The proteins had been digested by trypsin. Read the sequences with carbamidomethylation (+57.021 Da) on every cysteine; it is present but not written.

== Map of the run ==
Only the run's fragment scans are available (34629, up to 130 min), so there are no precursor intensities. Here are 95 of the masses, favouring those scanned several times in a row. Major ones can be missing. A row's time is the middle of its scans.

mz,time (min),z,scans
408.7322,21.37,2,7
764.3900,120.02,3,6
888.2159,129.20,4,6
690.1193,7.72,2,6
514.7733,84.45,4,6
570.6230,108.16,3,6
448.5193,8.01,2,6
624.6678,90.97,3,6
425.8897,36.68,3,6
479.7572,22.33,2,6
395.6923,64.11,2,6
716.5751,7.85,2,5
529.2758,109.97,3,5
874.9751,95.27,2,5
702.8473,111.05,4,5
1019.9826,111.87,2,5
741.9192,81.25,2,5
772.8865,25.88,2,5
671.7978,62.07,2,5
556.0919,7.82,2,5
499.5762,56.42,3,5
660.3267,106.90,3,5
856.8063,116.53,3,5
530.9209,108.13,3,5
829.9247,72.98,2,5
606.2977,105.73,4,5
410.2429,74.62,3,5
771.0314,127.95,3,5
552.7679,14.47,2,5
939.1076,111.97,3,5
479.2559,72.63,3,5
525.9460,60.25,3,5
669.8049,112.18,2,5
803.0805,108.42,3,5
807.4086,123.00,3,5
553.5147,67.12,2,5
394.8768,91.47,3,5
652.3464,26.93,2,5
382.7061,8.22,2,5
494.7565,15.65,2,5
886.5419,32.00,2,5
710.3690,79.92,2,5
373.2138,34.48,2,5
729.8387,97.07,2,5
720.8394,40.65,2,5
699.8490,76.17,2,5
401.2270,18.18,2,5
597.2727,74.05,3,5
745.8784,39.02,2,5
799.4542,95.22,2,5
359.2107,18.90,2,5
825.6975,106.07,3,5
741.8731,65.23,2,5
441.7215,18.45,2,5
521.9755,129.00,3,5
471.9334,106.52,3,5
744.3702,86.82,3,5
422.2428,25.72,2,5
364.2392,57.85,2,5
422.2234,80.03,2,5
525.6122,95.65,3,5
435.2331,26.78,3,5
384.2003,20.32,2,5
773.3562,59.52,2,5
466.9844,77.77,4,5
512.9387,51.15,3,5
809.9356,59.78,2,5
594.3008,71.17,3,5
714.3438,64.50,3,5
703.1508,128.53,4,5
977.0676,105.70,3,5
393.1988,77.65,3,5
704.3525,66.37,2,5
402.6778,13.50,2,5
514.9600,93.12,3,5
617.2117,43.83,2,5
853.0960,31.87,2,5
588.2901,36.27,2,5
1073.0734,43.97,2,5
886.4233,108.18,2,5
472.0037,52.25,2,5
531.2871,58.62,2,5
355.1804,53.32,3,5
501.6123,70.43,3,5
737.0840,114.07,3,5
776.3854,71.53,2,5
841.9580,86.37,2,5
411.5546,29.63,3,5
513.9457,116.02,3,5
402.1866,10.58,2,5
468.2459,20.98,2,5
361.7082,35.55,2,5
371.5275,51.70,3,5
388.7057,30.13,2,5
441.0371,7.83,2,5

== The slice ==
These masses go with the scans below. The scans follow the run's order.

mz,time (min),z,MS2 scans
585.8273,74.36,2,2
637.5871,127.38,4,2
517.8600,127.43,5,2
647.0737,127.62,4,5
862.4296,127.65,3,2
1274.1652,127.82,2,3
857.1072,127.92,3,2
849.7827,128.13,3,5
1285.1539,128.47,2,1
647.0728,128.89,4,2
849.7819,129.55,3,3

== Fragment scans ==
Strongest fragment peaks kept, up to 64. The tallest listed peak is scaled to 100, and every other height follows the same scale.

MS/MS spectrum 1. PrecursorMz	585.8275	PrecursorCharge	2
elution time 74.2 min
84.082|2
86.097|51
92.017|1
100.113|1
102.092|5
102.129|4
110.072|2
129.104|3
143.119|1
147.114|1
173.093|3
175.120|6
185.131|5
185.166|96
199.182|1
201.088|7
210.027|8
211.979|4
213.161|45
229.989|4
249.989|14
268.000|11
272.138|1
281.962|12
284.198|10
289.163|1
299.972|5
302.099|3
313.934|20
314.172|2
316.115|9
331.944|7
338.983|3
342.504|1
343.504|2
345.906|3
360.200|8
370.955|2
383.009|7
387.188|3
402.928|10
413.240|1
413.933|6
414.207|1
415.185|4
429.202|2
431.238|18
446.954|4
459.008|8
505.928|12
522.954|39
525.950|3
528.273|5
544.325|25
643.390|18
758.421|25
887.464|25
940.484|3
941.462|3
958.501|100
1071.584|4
Peaks accounted for: 86.10 (immonium L/I), 173.09 (internal-AE-28), 175.12 (y(1)), 185.13 (internal-IA), 185.17 (a(2)), 201.09 (internal-AE), 213.16 (b(2)), 272.14 (y(2)-17), 284.20 (b(3)), 289.16 (y(2)), 314.17 (internal-IAE), 316.12 (internal-AED), 360.20 (y(3)), 413.24 (b(4)), 415.19 (internal-AEDV), 429.20 (internal-IAED), 431.24 (y(4)), 528.27 (b(5)), 544.33 (y(5)), 643.39 (y(6)), 758.42 (y(7)), 887.46 (y(8)), 940.48 (y(9)-18), 958.50 (y(9)), 1071.58 (y(10))
Peptide: VIAEDVLAANR
Confidence: very high, 99%
Alternative assignments: none

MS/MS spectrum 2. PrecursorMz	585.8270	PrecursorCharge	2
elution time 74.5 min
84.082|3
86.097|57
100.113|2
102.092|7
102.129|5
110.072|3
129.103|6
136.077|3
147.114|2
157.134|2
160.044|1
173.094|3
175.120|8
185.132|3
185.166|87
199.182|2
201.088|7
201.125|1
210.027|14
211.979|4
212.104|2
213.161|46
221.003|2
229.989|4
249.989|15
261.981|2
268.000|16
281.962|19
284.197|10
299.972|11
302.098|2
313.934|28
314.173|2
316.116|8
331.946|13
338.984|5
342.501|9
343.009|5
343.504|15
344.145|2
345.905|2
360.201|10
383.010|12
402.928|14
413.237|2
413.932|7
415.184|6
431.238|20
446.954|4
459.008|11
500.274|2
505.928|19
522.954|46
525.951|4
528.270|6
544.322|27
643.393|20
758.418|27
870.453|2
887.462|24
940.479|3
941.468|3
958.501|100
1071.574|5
Same precursor as scan 1 and at about the same time. Recurring here: scan 1's y(3), y(4), y(5), y(6), y(7), y(8), y(9) and y(10).
Peaks accounted for: 86.10 (immonium L/I), 173.09 (internal-AE-28), 175.12 (y(1)), 185.17 (a(2)), 201.09 (internal-AE), 213.16 (b(2)), 284.20 (b(3)), 314.17 (internal-IAE), 316.12 (internal-AED), 344.15 (internal-EDV), 360.20 (y(3)), 413.24 (b(4)), 415.18 (internal-AEDV), 431.24 (y(4)), 500.27 (a(5)), 528.27 (b(5)), 544.32 (y(5)), 643.39 (y(6)), 758.42 (y(7)), 887.46 (y(8)), 941.47 (y(9)-17), 958.50 (y(9)), 1071.57 (y(10))
Peptide: VIAEDVLAANR
Confidence: very high, 99%
Alternative assignments: none

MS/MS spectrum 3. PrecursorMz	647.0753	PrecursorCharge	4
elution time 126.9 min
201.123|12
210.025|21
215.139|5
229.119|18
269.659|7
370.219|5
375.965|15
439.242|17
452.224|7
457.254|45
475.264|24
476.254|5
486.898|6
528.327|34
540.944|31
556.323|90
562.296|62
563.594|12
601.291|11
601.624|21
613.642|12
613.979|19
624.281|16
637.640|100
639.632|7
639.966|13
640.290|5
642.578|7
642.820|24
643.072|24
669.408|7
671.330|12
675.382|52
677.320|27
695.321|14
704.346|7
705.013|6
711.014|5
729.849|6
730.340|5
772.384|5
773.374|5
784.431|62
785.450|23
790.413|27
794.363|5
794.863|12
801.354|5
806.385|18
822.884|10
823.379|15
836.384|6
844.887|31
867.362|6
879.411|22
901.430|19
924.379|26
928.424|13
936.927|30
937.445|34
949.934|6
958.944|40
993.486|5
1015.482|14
Peaks accounted for: 201.12 (internal-IS), 215.14 (internal-LT), 229.12 (internal-ID), 269.66 (b(6)-18(2+)), 370.22 (b(4)), 439.24 (b(5)-18), 457.25 (b(5)), 475.26 (y(5)), 528.33 (a(6)), 556.32 (b(6)), 562.30 (y(6)), 642.58 (precursor-18(4+)), 642.82 (precursor-17(4+)), 643.07 (precursor-17(4+) M+1), 669.41 (b(7)), 675.38 (y(7)), 772.38 (y(8)-18), 773.37 (y(8)-17), 784.43 (b(8)), 790.41 (y(8)), 794.36 (y(14)(2+)), 836.38 (y(15)-17(2+)), 844.89 (y(15)(2+)), 901.43 (y(16)(2+)), 949.93 (y(17)-18(2+)), 958.94 (y(17)(2+)), 1015.48 (y(18)(2+))
Peptide: RGGVSVIDLTELCPIFDISGTAAR with a potassium ion in place of a proton (+37.956 Da) (unlocalised)
Confidence: low, 40%
Alternative assignments: none of these, low, 60%

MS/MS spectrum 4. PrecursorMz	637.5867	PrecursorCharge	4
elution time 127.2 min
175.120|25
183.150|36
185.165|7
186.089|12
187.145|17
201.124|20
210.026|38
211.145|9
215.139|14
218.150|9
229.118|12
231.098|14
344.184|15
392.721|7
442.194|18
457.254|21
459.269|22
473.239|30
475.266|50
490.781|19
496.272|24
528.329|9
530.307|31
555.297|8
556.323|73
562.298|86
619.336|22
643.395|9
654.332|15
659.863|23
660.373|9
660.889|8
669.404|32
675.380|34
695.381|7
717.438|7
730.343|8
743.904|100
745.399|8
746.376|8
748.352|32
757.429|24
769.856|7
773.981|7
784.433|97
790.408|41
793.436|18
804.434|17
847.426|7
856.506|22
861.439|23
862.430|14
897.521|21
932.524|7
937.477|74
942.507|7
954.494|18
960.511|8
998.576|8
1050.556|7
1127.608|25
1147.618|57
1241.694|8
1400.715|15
Peaks accounted for: 175.12 (y(1)), 183.15 (internal-PI-28), 187.15 (internal-LT-28), 201.12 (internal-IS), 211.15 (internal-PI), 215.14 (internal-LT), 229.12 (internal-ID), 231.10 (internal-TE), 344.18 (internal-LTE), 392.72 (b(8)(2+)), 457.25 (b(5)), 473.24 (internal-PIFD), 475.27 (y(5)), 490.78 (b(10)-18(2+)), 528.33 (a(6)), 556.32 (b(6)), 562.30 (y(6)), 654.33 (y(12)(2+)), 669.40 (b(7)), 675.38 (y(7)), 784.43 (b(8)), 790.41 (y(8)), 897.52 (b(9)), 937.48 (y(9)), 998.58 (b(10)), 1050.56 (y(10)), 1127.61 (b(11)), 1147.62 (y(11)), 1400.72 (b(13))
Peptide: RGGVSVIDLTELCPIFDISGTAAR
Confidence: very high, 99%
Alternative assignments: none

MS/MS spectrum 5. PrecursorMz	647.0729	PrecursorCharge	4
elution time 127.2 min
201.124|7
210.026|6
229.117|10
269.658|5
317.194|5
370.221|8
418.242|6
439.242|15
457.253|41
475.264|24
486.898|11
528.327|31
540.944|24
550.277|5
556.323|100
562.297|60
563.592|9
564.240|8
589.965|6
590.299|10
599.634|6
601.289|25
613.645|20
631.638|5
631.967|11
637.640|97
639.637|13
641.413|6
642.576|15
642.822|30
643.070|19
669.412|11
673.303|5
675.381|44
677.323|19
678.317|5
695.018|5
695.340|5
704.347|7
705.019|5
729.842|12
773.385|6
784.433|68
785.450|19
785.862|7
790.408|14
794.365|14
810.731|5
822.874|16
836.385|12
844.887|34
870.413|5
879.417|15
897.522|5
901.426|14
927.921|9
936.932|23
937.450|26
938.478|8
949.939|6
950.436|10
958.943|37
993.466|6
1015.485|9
Against scan 4, this peptide measures about 37.94 Da heavier. The peaks in common include that scan's b(5), b(6), b(7), b(8), b(9), y(5), y(6) and y(7). Moved by the same mass, divided by the ion's charge: that scan's y(12)(2+) to 673.30.
Peaks accounted for: 201.12 (internal-IS), 229.12 (internal-ID), 269.66 (b(6)-18(2+)), 317.19 (y(3)), 370.22 (b(4)), 418.24 (y(4)), 439.24 (b(5)-18), 457.25 (b(5)), 475.26 (y(5)), 528.33 (a(6)), 556.32 (b(6)), 562.30 (y(6)), 641.41 (a(7)), 642.58 (precursor-18(4+)), 642.82 (precursor-17(4+)), 643.07 (precursor-17(4+) M+1), 669.41 (b(7)), 673.30 (y(12)(2+)), 675.38 (y(7)), 729.84 (y(13)(2+)), 784.43 (b(8)), 794.37 (y(14)(2+)), 844.89 (y(15)(2+)), 897.52 (b(9)), 901.43 (y(16)(2+)), 949.94 (y(17)-18(2+)), 950.44 (y(17)-17(2+)), 958.94 (y(17)(2+)), 1015.49 (y(18)(2+))
Peptide: RGGVSVIDLTELCPIFDISGTAAR plus a calcium ion in place of two protons (+37.947 Da), site not determined
Confidence: high, 90%
Alternative assignments: none

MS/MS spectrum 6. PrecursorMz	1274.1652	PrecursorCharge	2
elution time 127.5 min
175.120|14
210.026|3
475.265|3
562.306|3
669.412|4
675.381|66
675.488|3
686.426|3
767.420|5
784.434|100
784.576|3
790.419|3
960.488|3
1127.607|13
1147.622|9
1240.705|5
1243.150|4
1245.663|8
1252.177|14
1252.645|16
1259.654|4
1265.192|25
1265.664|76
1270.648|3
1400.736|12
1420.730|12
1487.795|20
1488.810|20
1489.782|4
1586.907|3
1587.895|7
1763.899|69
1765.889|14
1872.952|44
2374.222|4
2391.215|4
The same neutral mass as scan 4, at another charge and at about the same time. Shared peaks include that scan's b(8), b(11), b(13), y(1), y(5), y(7), y(8) and y(11).
Peaks accounted for: 175.12 (y(1)), 475.27 (y(5)), 669.41 (b(7)), 675.38 (y(7)), 784.43 (b(8)), 790.42 (y(8)), 1127.61 (b(11)), 1147.62 (y(11)), 1240.71 (b(12)), 1265.66 (precursor-17(2+)), 1400.74 (b(13)), 1420.73 (y(13)), 1763.90 (y(16)), 1872.95 (b(17)), 2374.22 (y(23)-17), 2391.22 (y(23))
Peptide: RGGVSVIDLTELCPIFDISGTAAR
Confidence: high, 90%
Alternative assignments: none

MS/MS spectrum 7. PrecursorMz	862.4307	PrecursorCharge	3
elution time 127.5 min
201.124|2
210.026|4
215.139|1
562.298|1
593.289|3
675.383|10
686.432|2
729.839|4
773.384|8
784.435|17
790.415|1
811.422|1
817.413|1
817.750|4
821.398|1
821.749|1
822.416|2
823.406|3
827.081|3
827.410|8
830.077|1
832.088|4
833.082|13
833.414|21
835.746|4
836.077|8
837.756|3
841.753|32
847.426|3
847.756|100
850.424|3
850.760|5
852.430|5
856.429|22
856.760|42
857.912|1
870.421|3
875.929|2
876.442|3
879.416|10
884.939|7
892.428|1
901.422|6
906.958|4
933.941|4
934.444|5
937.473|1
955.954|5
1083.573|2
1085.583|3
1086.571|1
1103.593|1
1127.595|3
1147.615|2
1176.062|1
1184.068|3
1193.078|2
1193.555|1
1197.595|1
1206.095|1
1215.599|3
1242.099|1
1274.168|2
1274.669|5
Peaks accounted for: nothing assigned
Peptide: unknown

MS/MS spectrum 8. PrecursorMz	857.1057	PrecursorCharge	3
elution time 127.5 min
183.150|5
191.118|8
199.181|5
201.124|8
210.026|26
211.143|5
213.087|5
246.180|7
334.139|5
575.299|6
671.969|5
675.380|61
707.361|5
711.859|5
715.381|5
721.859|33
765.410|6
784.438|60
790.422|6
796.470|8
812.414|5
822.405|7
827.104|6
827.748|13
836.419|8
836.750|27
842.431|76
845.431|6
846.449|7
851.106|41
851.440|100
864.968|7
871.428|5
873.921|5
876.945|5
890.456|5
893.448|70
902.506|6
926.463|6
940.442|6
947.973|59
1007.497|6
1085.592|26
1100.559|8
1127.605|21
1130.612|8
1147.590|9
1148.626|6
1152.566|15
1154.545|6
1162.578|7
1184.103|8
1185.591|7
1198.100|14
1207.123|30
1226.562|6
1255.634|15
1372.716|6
Peaks accounted for: nothing assigned
Peptide: no reliable match

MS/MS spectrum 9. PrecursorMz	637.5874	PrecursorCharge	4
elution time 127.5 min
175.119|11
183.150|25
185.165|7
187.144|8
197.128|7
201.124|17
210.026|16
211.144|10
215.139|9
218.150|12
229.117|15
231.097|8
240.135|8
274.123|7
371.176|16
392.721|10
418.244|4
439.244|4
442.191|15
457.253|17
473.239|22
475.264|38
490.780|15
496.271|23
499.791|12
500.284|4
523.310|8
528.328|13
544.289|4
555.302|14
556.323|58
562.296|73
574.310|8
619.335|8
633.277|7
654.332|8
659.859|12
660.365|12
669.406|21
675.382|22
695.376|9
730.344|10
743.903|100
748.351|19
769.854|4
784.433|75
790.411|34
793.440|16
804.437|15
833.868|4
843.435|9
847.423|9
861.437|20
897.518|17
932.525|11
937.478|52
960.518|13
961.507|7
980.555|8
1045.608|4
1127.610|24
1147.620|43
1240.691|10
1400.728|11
The same precursor as scan 4 and at about the same time. Shared peaks include scan 4's y(1), y(5), y(6), y(7), y(8), y(9), y(11) and y(12)(2+).
Peaks accounted for: 175.12 (y(1)), 183.15 (internal-PI-28), 187.14 (internal-LT-28), 197.13 (internal-LT-18), 201.12 (internal-IS), 211.14 (internal-PI), 215.14 (internal-LT), 229.12 (internal-ID), 231.10 (internal-TE), 274.12 (internal-LC), 371.18 (internal-LCP), 392.72 (b(8)(2+)), 418.24 (y(4)), 439.24 (b(5)-18), 457.25 (b(5)), 473.24 (internal-PIFD), 475.26 (y(5)), 490.78 (b(10)-18(2+)), 499.79 (b(10)(2+)), 528.33 (a(6)), 544.29 (y(6)-18), 555.30 (b(11)-18(2+)), 556.32 (b(6)), 562.30 (y(6)), 574.31 (y(11)(2+)), 654.33 (y(12)(2+)), 669.41 (b(7)), 675.38 (y(7)), 784.43 (b(8)), 790.41 (y(8)), 897.52 (b(9)), 937.48 (y(9)), 980.56 (b(10)-18), 1127.61 (b(11)), 1147.62 (y(11)), 1240.69 (b(12)), 1400.73 (b(13))
Peptide: RGGVSVIDLTELCPIFDISGTAAR
Confidence: very high, 99%
Alternative assignments: none

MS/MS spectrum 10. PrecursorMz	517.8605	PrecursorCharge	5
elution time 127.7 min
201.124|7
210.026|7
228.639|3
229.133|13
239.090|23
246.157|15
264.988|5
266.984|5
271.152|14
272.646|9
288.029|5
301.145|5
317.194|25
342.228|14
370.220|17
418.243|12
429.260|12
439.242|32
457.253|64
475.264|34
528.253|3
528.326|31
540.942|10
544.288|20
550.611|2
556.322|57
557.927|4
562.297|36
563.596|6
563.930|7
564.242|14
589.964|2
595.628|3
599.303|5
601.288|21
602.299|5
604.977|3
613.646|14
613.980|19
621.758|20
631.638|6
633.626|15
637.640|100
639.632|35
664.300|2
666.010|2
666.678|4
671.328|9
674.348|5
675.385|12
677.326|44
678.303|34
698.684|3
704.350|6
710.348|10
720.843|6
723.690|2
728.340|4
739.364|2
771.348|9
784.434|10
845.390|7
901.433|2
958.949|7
The same neutral mass as scan 5, at another charge and at about the same time. A modification may sit on another residue here, which would move the fragments between the two sites. Recurring here: scan 5's b(8), y(3), y(4), y(5), y(6), y(7), y(16)(2+) and y(17)(2+).
Peaks accounted for: 201.12 (internal-IS), 229.13 (b(5)(2+)), 246.16 (y(2)), 271.15 (b(3)), 272.65 (y(6)-18(2+)), 317.19 (y(3)), 342.23 (a(4)), 370.22 (b(4)), 418.24 (y(4)), 429.26 (a(5)), 439.24 (b(5)-18), 457.25 (b(5)), 475.26 (y(5)), 528.33 (a(6)), 544.29 (y(6)-18), 556.32 (b(6)), 562.30 (y(6)), 675.39 (y(7)), 784.43 (b(8)), 901.43 (y(16)(2+)), 958.95 (y(17)(2+))
Peptide: RGGVSVIDLTELCPIFDISGTAAR plus a calcium ion in place of two protons (+37.947 Da), site not determined
Confidence: high, 90%
Alternative assignments: none

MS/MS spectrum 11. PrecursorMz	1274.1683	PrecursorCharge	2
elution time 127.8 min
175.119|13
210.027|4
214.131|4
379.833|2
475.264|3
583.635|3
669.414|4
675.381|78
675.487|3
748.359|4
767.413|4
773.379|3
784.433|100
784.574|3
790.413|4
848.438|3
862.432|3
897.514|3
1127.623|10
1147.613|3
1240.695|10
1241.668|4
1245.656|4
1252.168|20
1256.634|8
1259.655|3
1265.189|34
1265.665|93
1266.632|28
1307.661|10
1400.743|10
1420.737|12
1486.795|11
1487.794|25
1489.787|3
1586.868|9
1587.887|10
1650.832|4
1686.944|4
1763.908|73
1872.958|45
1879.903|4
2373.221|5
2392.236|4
The same neutral mass as scan 9, in a different charge state and at about the same time. Recurring here: scan 9's b(11), b(12), b(13), y(1), y(5), y(7), y(8) and y(11).
Peaks accounted for: 175.12 (y(1)), 214.13 (b(2)), 475.26 (y(5)), 669.41 (b(7)), 675.38 (y(7)), 767.41 (b(8)-17), 773.38 (y(8)-17), 784.43 (b(8)), 790.41 (y(8)), 897.51 (b(9)), 1127.62 (b(11)), 1147.61 (y(11)), 1240.70 (b(12)), 1265.67 (precursor-17(2+)), 1307.66 (y(12)), 1400.74 (b(13)), 1420.74 (y(13)), 1650.83 (y(15)), 1763.91 (y(16)), 1872.96 (b(17)), 2373.22 (b(23))
Peptide: RGGVSVIDLTELCPIFDISGTAAR
Confidence: high, 90%
Alternative assignments: none

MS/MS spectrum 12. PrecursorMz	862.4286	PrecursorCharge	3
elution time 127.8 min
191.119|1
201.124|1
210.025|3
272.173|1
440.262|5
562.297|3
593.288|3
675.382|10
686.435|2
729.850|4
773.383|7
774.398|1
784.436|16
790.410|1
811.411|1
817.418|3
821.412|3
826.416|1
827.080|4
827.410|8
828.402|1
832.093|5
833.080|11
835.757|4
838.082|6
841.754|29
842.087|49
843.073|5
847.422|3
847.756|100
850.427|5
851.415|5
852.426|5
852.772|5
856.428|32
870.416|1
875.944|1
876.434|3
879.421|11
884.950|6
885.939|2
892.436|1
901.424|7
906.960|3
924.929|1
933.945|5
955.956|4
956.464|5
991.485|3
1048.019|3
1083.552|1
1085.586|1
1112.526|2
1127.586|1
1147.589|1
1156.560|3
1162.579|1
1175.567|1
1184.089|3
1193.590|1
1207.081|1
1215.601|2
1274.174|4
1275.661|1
The same neutral mass and time as scan 5, whose b(8), y(6), y(7), y(13)(2+) and y(16)(2+) recur. So this is probably the same peptide, although on its own this scan gives no match.
Peaks accounted for: nothing assigned
Peptide: no confident match

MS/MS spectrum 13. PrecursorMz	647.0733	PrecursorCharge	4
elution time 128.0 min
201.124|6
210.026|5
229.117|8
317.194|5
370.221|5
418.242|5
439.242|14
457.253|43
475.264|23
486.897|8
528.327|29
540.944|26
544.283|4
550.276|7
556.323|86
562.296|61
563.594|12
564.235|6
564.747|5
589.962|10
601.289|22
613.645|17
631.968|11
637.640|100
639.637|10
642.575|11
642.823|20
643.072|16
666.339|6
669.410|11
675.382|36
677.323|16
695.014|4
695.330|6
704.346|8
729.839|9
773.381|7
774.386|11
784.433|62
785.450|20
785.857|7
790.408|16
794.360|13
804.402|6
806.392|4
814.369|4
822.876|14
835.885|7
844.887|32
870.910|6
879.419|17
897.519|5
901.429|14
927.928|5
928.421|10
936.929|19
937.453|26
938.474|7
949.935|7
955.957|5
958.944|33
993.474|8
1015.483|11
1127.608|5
The same precursor as scan 5. Recurring here: scan 5's y(6), y(7), y(13)(2+), y(14)(2+), y(15)(2+), y(16)(2+), y(17)(2+) and y(18)(2+).
Peaks accounted for: 201.12 (internal-IS), 317.19 (y(3)), 370.22 (b(4)), 418.24 (y(4)), 439.24 (b(5)-18), 457.25 (b(5)), 475.26 (y(5)), 528.33 (a(6)), 544.28 (y(6)-18), 556.32 (b(6)), 562.30 (y(6)), 642.58 (precursor-18(4+)), 642.82 (precursor-17(4+)), 643.07 (precursor-17(4+) M+1), 669.41 (b(7)), 675.38 (y(7)), 729.84 (y(13)(2+)), 784.43 (b(8)), 785.86 (y(14)-17(2+)), 794.36 (y(14)(2+)), 835.89 (y(15)-18(2+)), 844.89 (y(15)(2+)), 897.52 (b(9)), 901.43 (y(16)(2+)), 949.94 (y(17)-18(2+)), 955.96 (b(17)(2+)), 958.94 (y(17)(2+)), 1015.48 (y(18)(2+)), 1127.61 (b(11))
Peptide: RGGVSVIDLTELCPIFDISGTAAR with a calcium ion in place of two protons (+37.947 Da) (unlocalised)
Confidence: high, 90%
Alternative assignments: none

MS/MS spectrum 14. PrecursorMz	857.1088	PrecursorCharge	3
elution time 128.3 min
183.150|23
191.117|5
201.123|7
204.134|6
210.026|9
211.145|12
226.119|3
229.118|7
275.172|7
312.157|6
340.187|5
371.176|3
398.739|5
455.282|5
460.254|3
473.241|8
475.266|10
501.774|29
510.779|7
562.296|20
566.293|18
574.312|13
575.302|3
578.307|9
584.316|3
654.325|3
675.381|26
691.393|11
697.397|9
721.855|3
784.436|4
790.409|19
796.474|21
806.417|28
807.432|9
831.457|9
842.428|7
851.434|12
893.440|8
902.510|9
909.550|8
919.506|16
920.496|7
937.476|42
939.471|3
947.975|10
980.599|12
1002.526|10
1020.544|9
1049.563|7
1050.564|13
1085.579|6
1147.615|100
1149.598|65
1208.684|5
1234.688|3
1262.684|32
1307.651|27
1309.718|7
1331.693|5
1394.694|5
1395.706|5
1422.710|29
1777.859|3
Peaks accounted for: nothing assigned
Peptide: none found

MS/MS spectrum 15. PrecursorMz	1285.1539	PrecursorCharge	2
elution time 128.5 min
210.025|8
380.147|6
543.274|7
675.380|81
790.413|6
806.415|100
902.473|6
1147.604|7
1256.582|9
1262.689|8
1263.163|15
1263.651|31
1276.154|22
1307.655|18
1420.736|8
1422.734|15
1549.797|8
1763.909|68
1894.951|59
Peaks accounted for: 675.38 (y(7)), 790.41 (y(8)), 806.42 (b(8)), 902.47 (b(9)-17), 1147.60 (y(11)), 1262.69 (b(12)), 1276.15 (precursor-18(2+)), 1307.66 (y(12)), 1420.74 (y(13)), 1422.73 (b(13)), 1549.80 (y(14)), 1763.91 (y(16)), 1894.95 (b(17))
Peptide: RGGVSVIDLTELCPIFDISGTAAR, carrying a sodium ion in place of a proton (+21.982 Da) at an undetermined site
Confidence: low, 40%
Alternative assignments: none of these, low, 60%

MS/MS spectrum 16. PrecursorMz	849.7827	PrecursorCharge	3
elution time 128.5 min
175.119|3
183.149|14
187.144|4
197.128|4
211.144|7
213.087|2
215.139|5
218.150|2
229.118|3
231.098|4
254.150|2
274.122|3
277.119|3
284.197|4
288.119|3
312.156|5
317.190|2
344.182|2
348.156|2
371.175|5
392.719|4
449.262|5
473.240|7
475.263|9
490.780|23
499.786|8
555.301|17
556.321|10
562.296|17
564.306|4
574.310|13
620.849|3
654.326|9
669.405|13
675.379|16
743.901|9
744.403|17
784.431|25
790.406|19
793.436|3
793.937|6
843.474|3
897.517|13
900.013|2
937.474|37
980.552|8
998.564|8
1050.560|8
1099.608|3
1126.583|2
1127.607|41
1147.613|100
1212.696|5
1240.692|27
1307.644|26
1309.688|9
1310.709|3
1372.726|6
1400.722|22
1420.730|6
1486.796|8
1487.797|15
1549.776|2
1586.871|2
The same neutral mass as scan 11, at another charge. Recurring here: that scan's b(13), y(1), y(5), y(7), y(8), y(11), y(12) and y(13).
Peaks accounted for: 175.12 (y(1)), 183.15 (internal-PI-28), 187.14 (internal-LT-28), 197.13 (internal-LT-18), 211.14 (internal-PI), 213.09 (internal-TE-18), 215.14 (internal-LT), 229.12 (internal-ID), 231.10 (internal-TE), 274.12 (internal-LC), 317.19 (y(3)), 344.18 (internal-LTE), 371.18 (internal-LCP), 392.72 (b(8)(2+)), 449.26 (b(9)(2+)), 473.24 (internal-PIFD), 475.26 (y(5)), 490.78 (b(10)-18(2+)), 499.79 (b(10)(2+)), 555.30 (b(11)-18(2+)), 556.32 (b(6)), 562.30 (y(6)), 564.31 (b(11)(2+)), 574.31 (y(11)(2+)), 620.85 (b(12)(2+)), 654.33 (y(12)(2+)), 669.41 (b(7)), 675.38 (y(7)), 784.43 (b(8)), 790.41 (y(8)), 897.52 (b(9)), 937.47 (y(9)), 980.55 (b(10)-18), 998.56 (b(10)), 1050.56 (y(10)), 1099.61 (a(11)), 1127.61 (b(11)), 1147.61 (y(11)), 1212.70 (a(12)), 1240.69 (b(12)), 1307.64 (y(12)), 1372.73 (a(13)), 1400.72 (b(13)), 1420.73 (y(13)), 1549.78 (y(14))
Peptide: RGGVSVIDLTELCPIFDISGTAAR
Confidence: very high, 99%
Alternative assignments: none

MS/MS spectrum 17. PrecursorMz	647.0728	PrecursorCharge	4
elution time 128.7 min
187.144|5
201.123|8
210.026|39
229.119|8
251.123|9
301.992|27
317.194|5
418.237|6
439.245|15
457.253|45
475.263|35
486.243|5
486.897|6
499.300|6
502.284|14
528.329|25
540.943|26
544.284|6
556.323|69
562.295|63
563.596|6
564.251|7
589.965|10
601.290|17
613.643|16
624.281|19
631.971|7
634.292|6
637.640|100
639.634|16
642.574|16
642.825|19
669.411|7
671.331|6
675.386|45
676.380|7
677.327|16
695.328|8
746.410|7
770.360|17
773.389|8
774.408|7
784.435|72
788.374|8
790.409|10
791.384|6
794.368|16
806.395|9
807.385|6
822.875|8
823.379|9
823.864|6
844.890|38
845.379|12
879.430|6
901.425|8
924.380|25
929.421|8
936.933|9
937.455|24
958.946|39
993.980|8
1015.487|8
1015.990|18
The same precursor as scan 5. A modification may sit on another residue here, which would move the fragments between the two sites. Shared peaks include that scan's y(5), y(6), y(7), y(14)(2+), y(15)(2+), y(16)(2+), y(17)(2+) and y(18)(2+).
Peaks accounted for: 201.12 (internal-IS), 229.12 (internal-ID), 317.19 (y(3)), 439.25 (b(5)-18), 457.25 (b(5)), 475.26 (y(5)), 528.33 (a(6)), 544.28 (y(6)-18), 556.32 (b(6)), 562.30 (y(6)), 642.57 (precursor-18(4+)), 642.83 (precursor-17(4+)), 669.41 (b(7)), 675.39 (y(7)), 773.39 (y(8)-17), 784.44 (b(8)), 790.41 (y(8)), 794.37 (y(14)(2+)), 844.89 (y(15)(2+)), 901.43 (y(16)(2+)), 958.95 (y(17)(2+)), 1015.49 (y(18)(2+)), 1015.99 (y(18)(2+) M+1)
Peptide: RGGVSVIDLTELCPIFDISGTAAR with a calcium ion in place of two protons (+37.947 Da) (unlocalised)
Confidence: high, 90%
Alternative assignments: none

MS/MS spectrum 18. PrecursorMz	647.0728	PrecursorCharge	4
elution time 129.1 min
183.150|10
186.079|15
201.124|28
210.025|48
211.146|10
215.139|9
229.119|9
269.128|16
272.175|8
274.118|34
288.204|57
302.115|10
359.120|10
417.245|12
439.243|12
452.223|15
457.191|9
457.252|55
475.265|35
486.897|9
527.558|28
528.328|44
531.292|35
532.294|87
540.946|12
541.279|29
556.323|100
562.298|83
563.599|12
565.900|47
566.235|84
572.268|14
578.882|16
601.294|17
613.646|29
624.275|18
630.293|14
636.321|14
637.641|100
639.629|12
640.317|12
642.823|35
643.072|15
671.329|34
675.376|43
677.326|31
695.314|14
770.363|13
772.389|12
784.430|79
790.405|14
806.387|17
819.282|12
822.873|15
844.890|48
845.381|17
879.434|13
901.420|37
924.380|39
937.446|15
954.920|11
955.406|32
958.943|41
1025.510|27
Peaks accounted for: 439.24 (b(5)-18), 457.25 (b(5)), 475.27 (y(5)), 528.33 (a(6)), 556.32 (b(6)), 562.30 (y(6)), 642.82 (precursor-17(4+)), 643.07 (precursor-17(4+) M+1), 675.38 (y(7)), 772.39 (y(8)-18), 784.43 (b(8)), 790.41 (y(8)), 844.89 (y(15)(2+)), 901.42 (y(16)(2+)), 958.94 (y(17)(2+))
Peptide: RGGVSVIDLTELCPIFDISGTAAR plus a calcium ion in place of two protons (+37.947 Da), site not determined
Confidence: low, 40%
Alternative assignments: none of these, low, 60%

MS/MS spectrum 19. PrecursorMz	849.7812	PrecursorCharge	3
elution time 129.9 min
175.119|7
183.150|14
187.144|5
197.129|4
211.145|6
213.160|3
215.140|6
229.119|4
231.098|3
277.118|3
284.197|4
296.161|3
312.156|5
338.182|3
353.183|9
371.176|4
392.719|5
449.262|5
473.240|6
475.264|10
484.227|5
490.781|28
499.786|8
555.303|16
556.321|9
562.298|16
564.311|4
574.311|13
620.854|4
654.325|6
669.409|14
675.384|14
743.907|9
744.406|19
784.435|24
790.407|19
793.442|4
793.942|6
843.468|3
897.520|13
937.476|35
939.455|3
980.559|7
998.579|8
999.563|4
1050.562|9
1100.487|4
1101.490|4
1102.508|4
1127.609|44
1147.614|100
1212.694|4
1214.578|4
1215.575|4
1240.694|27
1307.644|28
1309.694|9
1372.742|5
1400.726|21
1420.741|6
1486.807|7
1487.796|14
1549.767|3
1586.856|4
Same neutral mass as scan 11, in a different charge state, but 2 min later. The peaks in common include that scan's b(13), y(1), y(5), y(7), y(8), y(11), y(12) and y(13).
Peaks accounted for: 175.12 (y(1)), 183.15 (internal-PI-28), 187.14 (internal-LT-28), 197.13 (internal-LT-18), 211.15 (internal-PI), 213.16 (internal-VI), 215.14 (internal-LT), 229.12 (internal-ID), 231.10 (internal-TE), 371.18 (internal-LCP), 392.72 (b(8)(2+)), 449.26 (b(9)(2+)), 473.24 (internal-PIFD), 475.26 (y(5)), 490.78 (b(10)-18(2+)), 499.79 (b(10)(2+)), 555.30 (b(11)-18(2+)), 556.32 (b(6)), 562.30 (y(6)), 564.31 (b(11)(2+)), 574.31 (y(11)(2+)), 620.85 (b(12)(2+)), 654.33 (y(12)(2+)), 669.41 (b(7)), 675.38 (y(7)), 784.44 (b(8)), 790.41 (y(8)), 897.52 (b(9)), 937.48 (y(9)), 980.56 (b(10)-18), 1050.56 (y(10)), 1127.61 (b(11)), 1147.61 (y(11)), 1212.69 (a(12)), 1240.69 (b(12)), 1307.64 (y(12)), 1400.73 (b(13)), 1420.74 (y(13)), 1549.77 (y(14))
Peptide: RGGVSVIDLTELCPIFDISGTAAR
Confidence: very high, 99%
Alternative assignments: none

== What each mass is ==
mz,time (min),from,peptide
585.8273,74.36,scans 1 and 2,VIAEDVLAANR
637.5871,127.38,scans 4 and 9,RGGVSVIDLTELCPIFDISGTAAR
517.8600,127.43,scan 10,RGGVSVIDLTELCPIFDISGTAAR with a calcium ion in place of two protons (+37.947 Da); the site is not settled
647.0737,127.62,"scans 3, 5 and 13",RGGVSVIDLTELCPIFDISGTAAR with a calcium ion in place of two protons (+37.947 Da) (unlocalised)
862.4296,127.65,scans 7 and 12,unknown
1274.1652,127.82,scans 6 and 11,RGGVSVIDLTELCPIFDISGTAAR
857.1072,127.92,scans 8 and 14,unknown
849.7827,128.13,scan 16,RGGVSVIDLTELCPIFDISGTAAR
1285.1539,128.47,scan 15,RGGVSVIDLTELCPIFDISGTAAR with a sodium ion in place of a proton (+21.982 Da); the site is not settled (only a guess)
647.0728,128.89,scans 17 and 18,RGGVSVIDLTELCPIFDISGTAAR + a calcium ion in place of two protons (+37.947 Da) (site open)
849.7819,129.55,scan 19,RGGVSVIDLTELCPIFDISGTAAR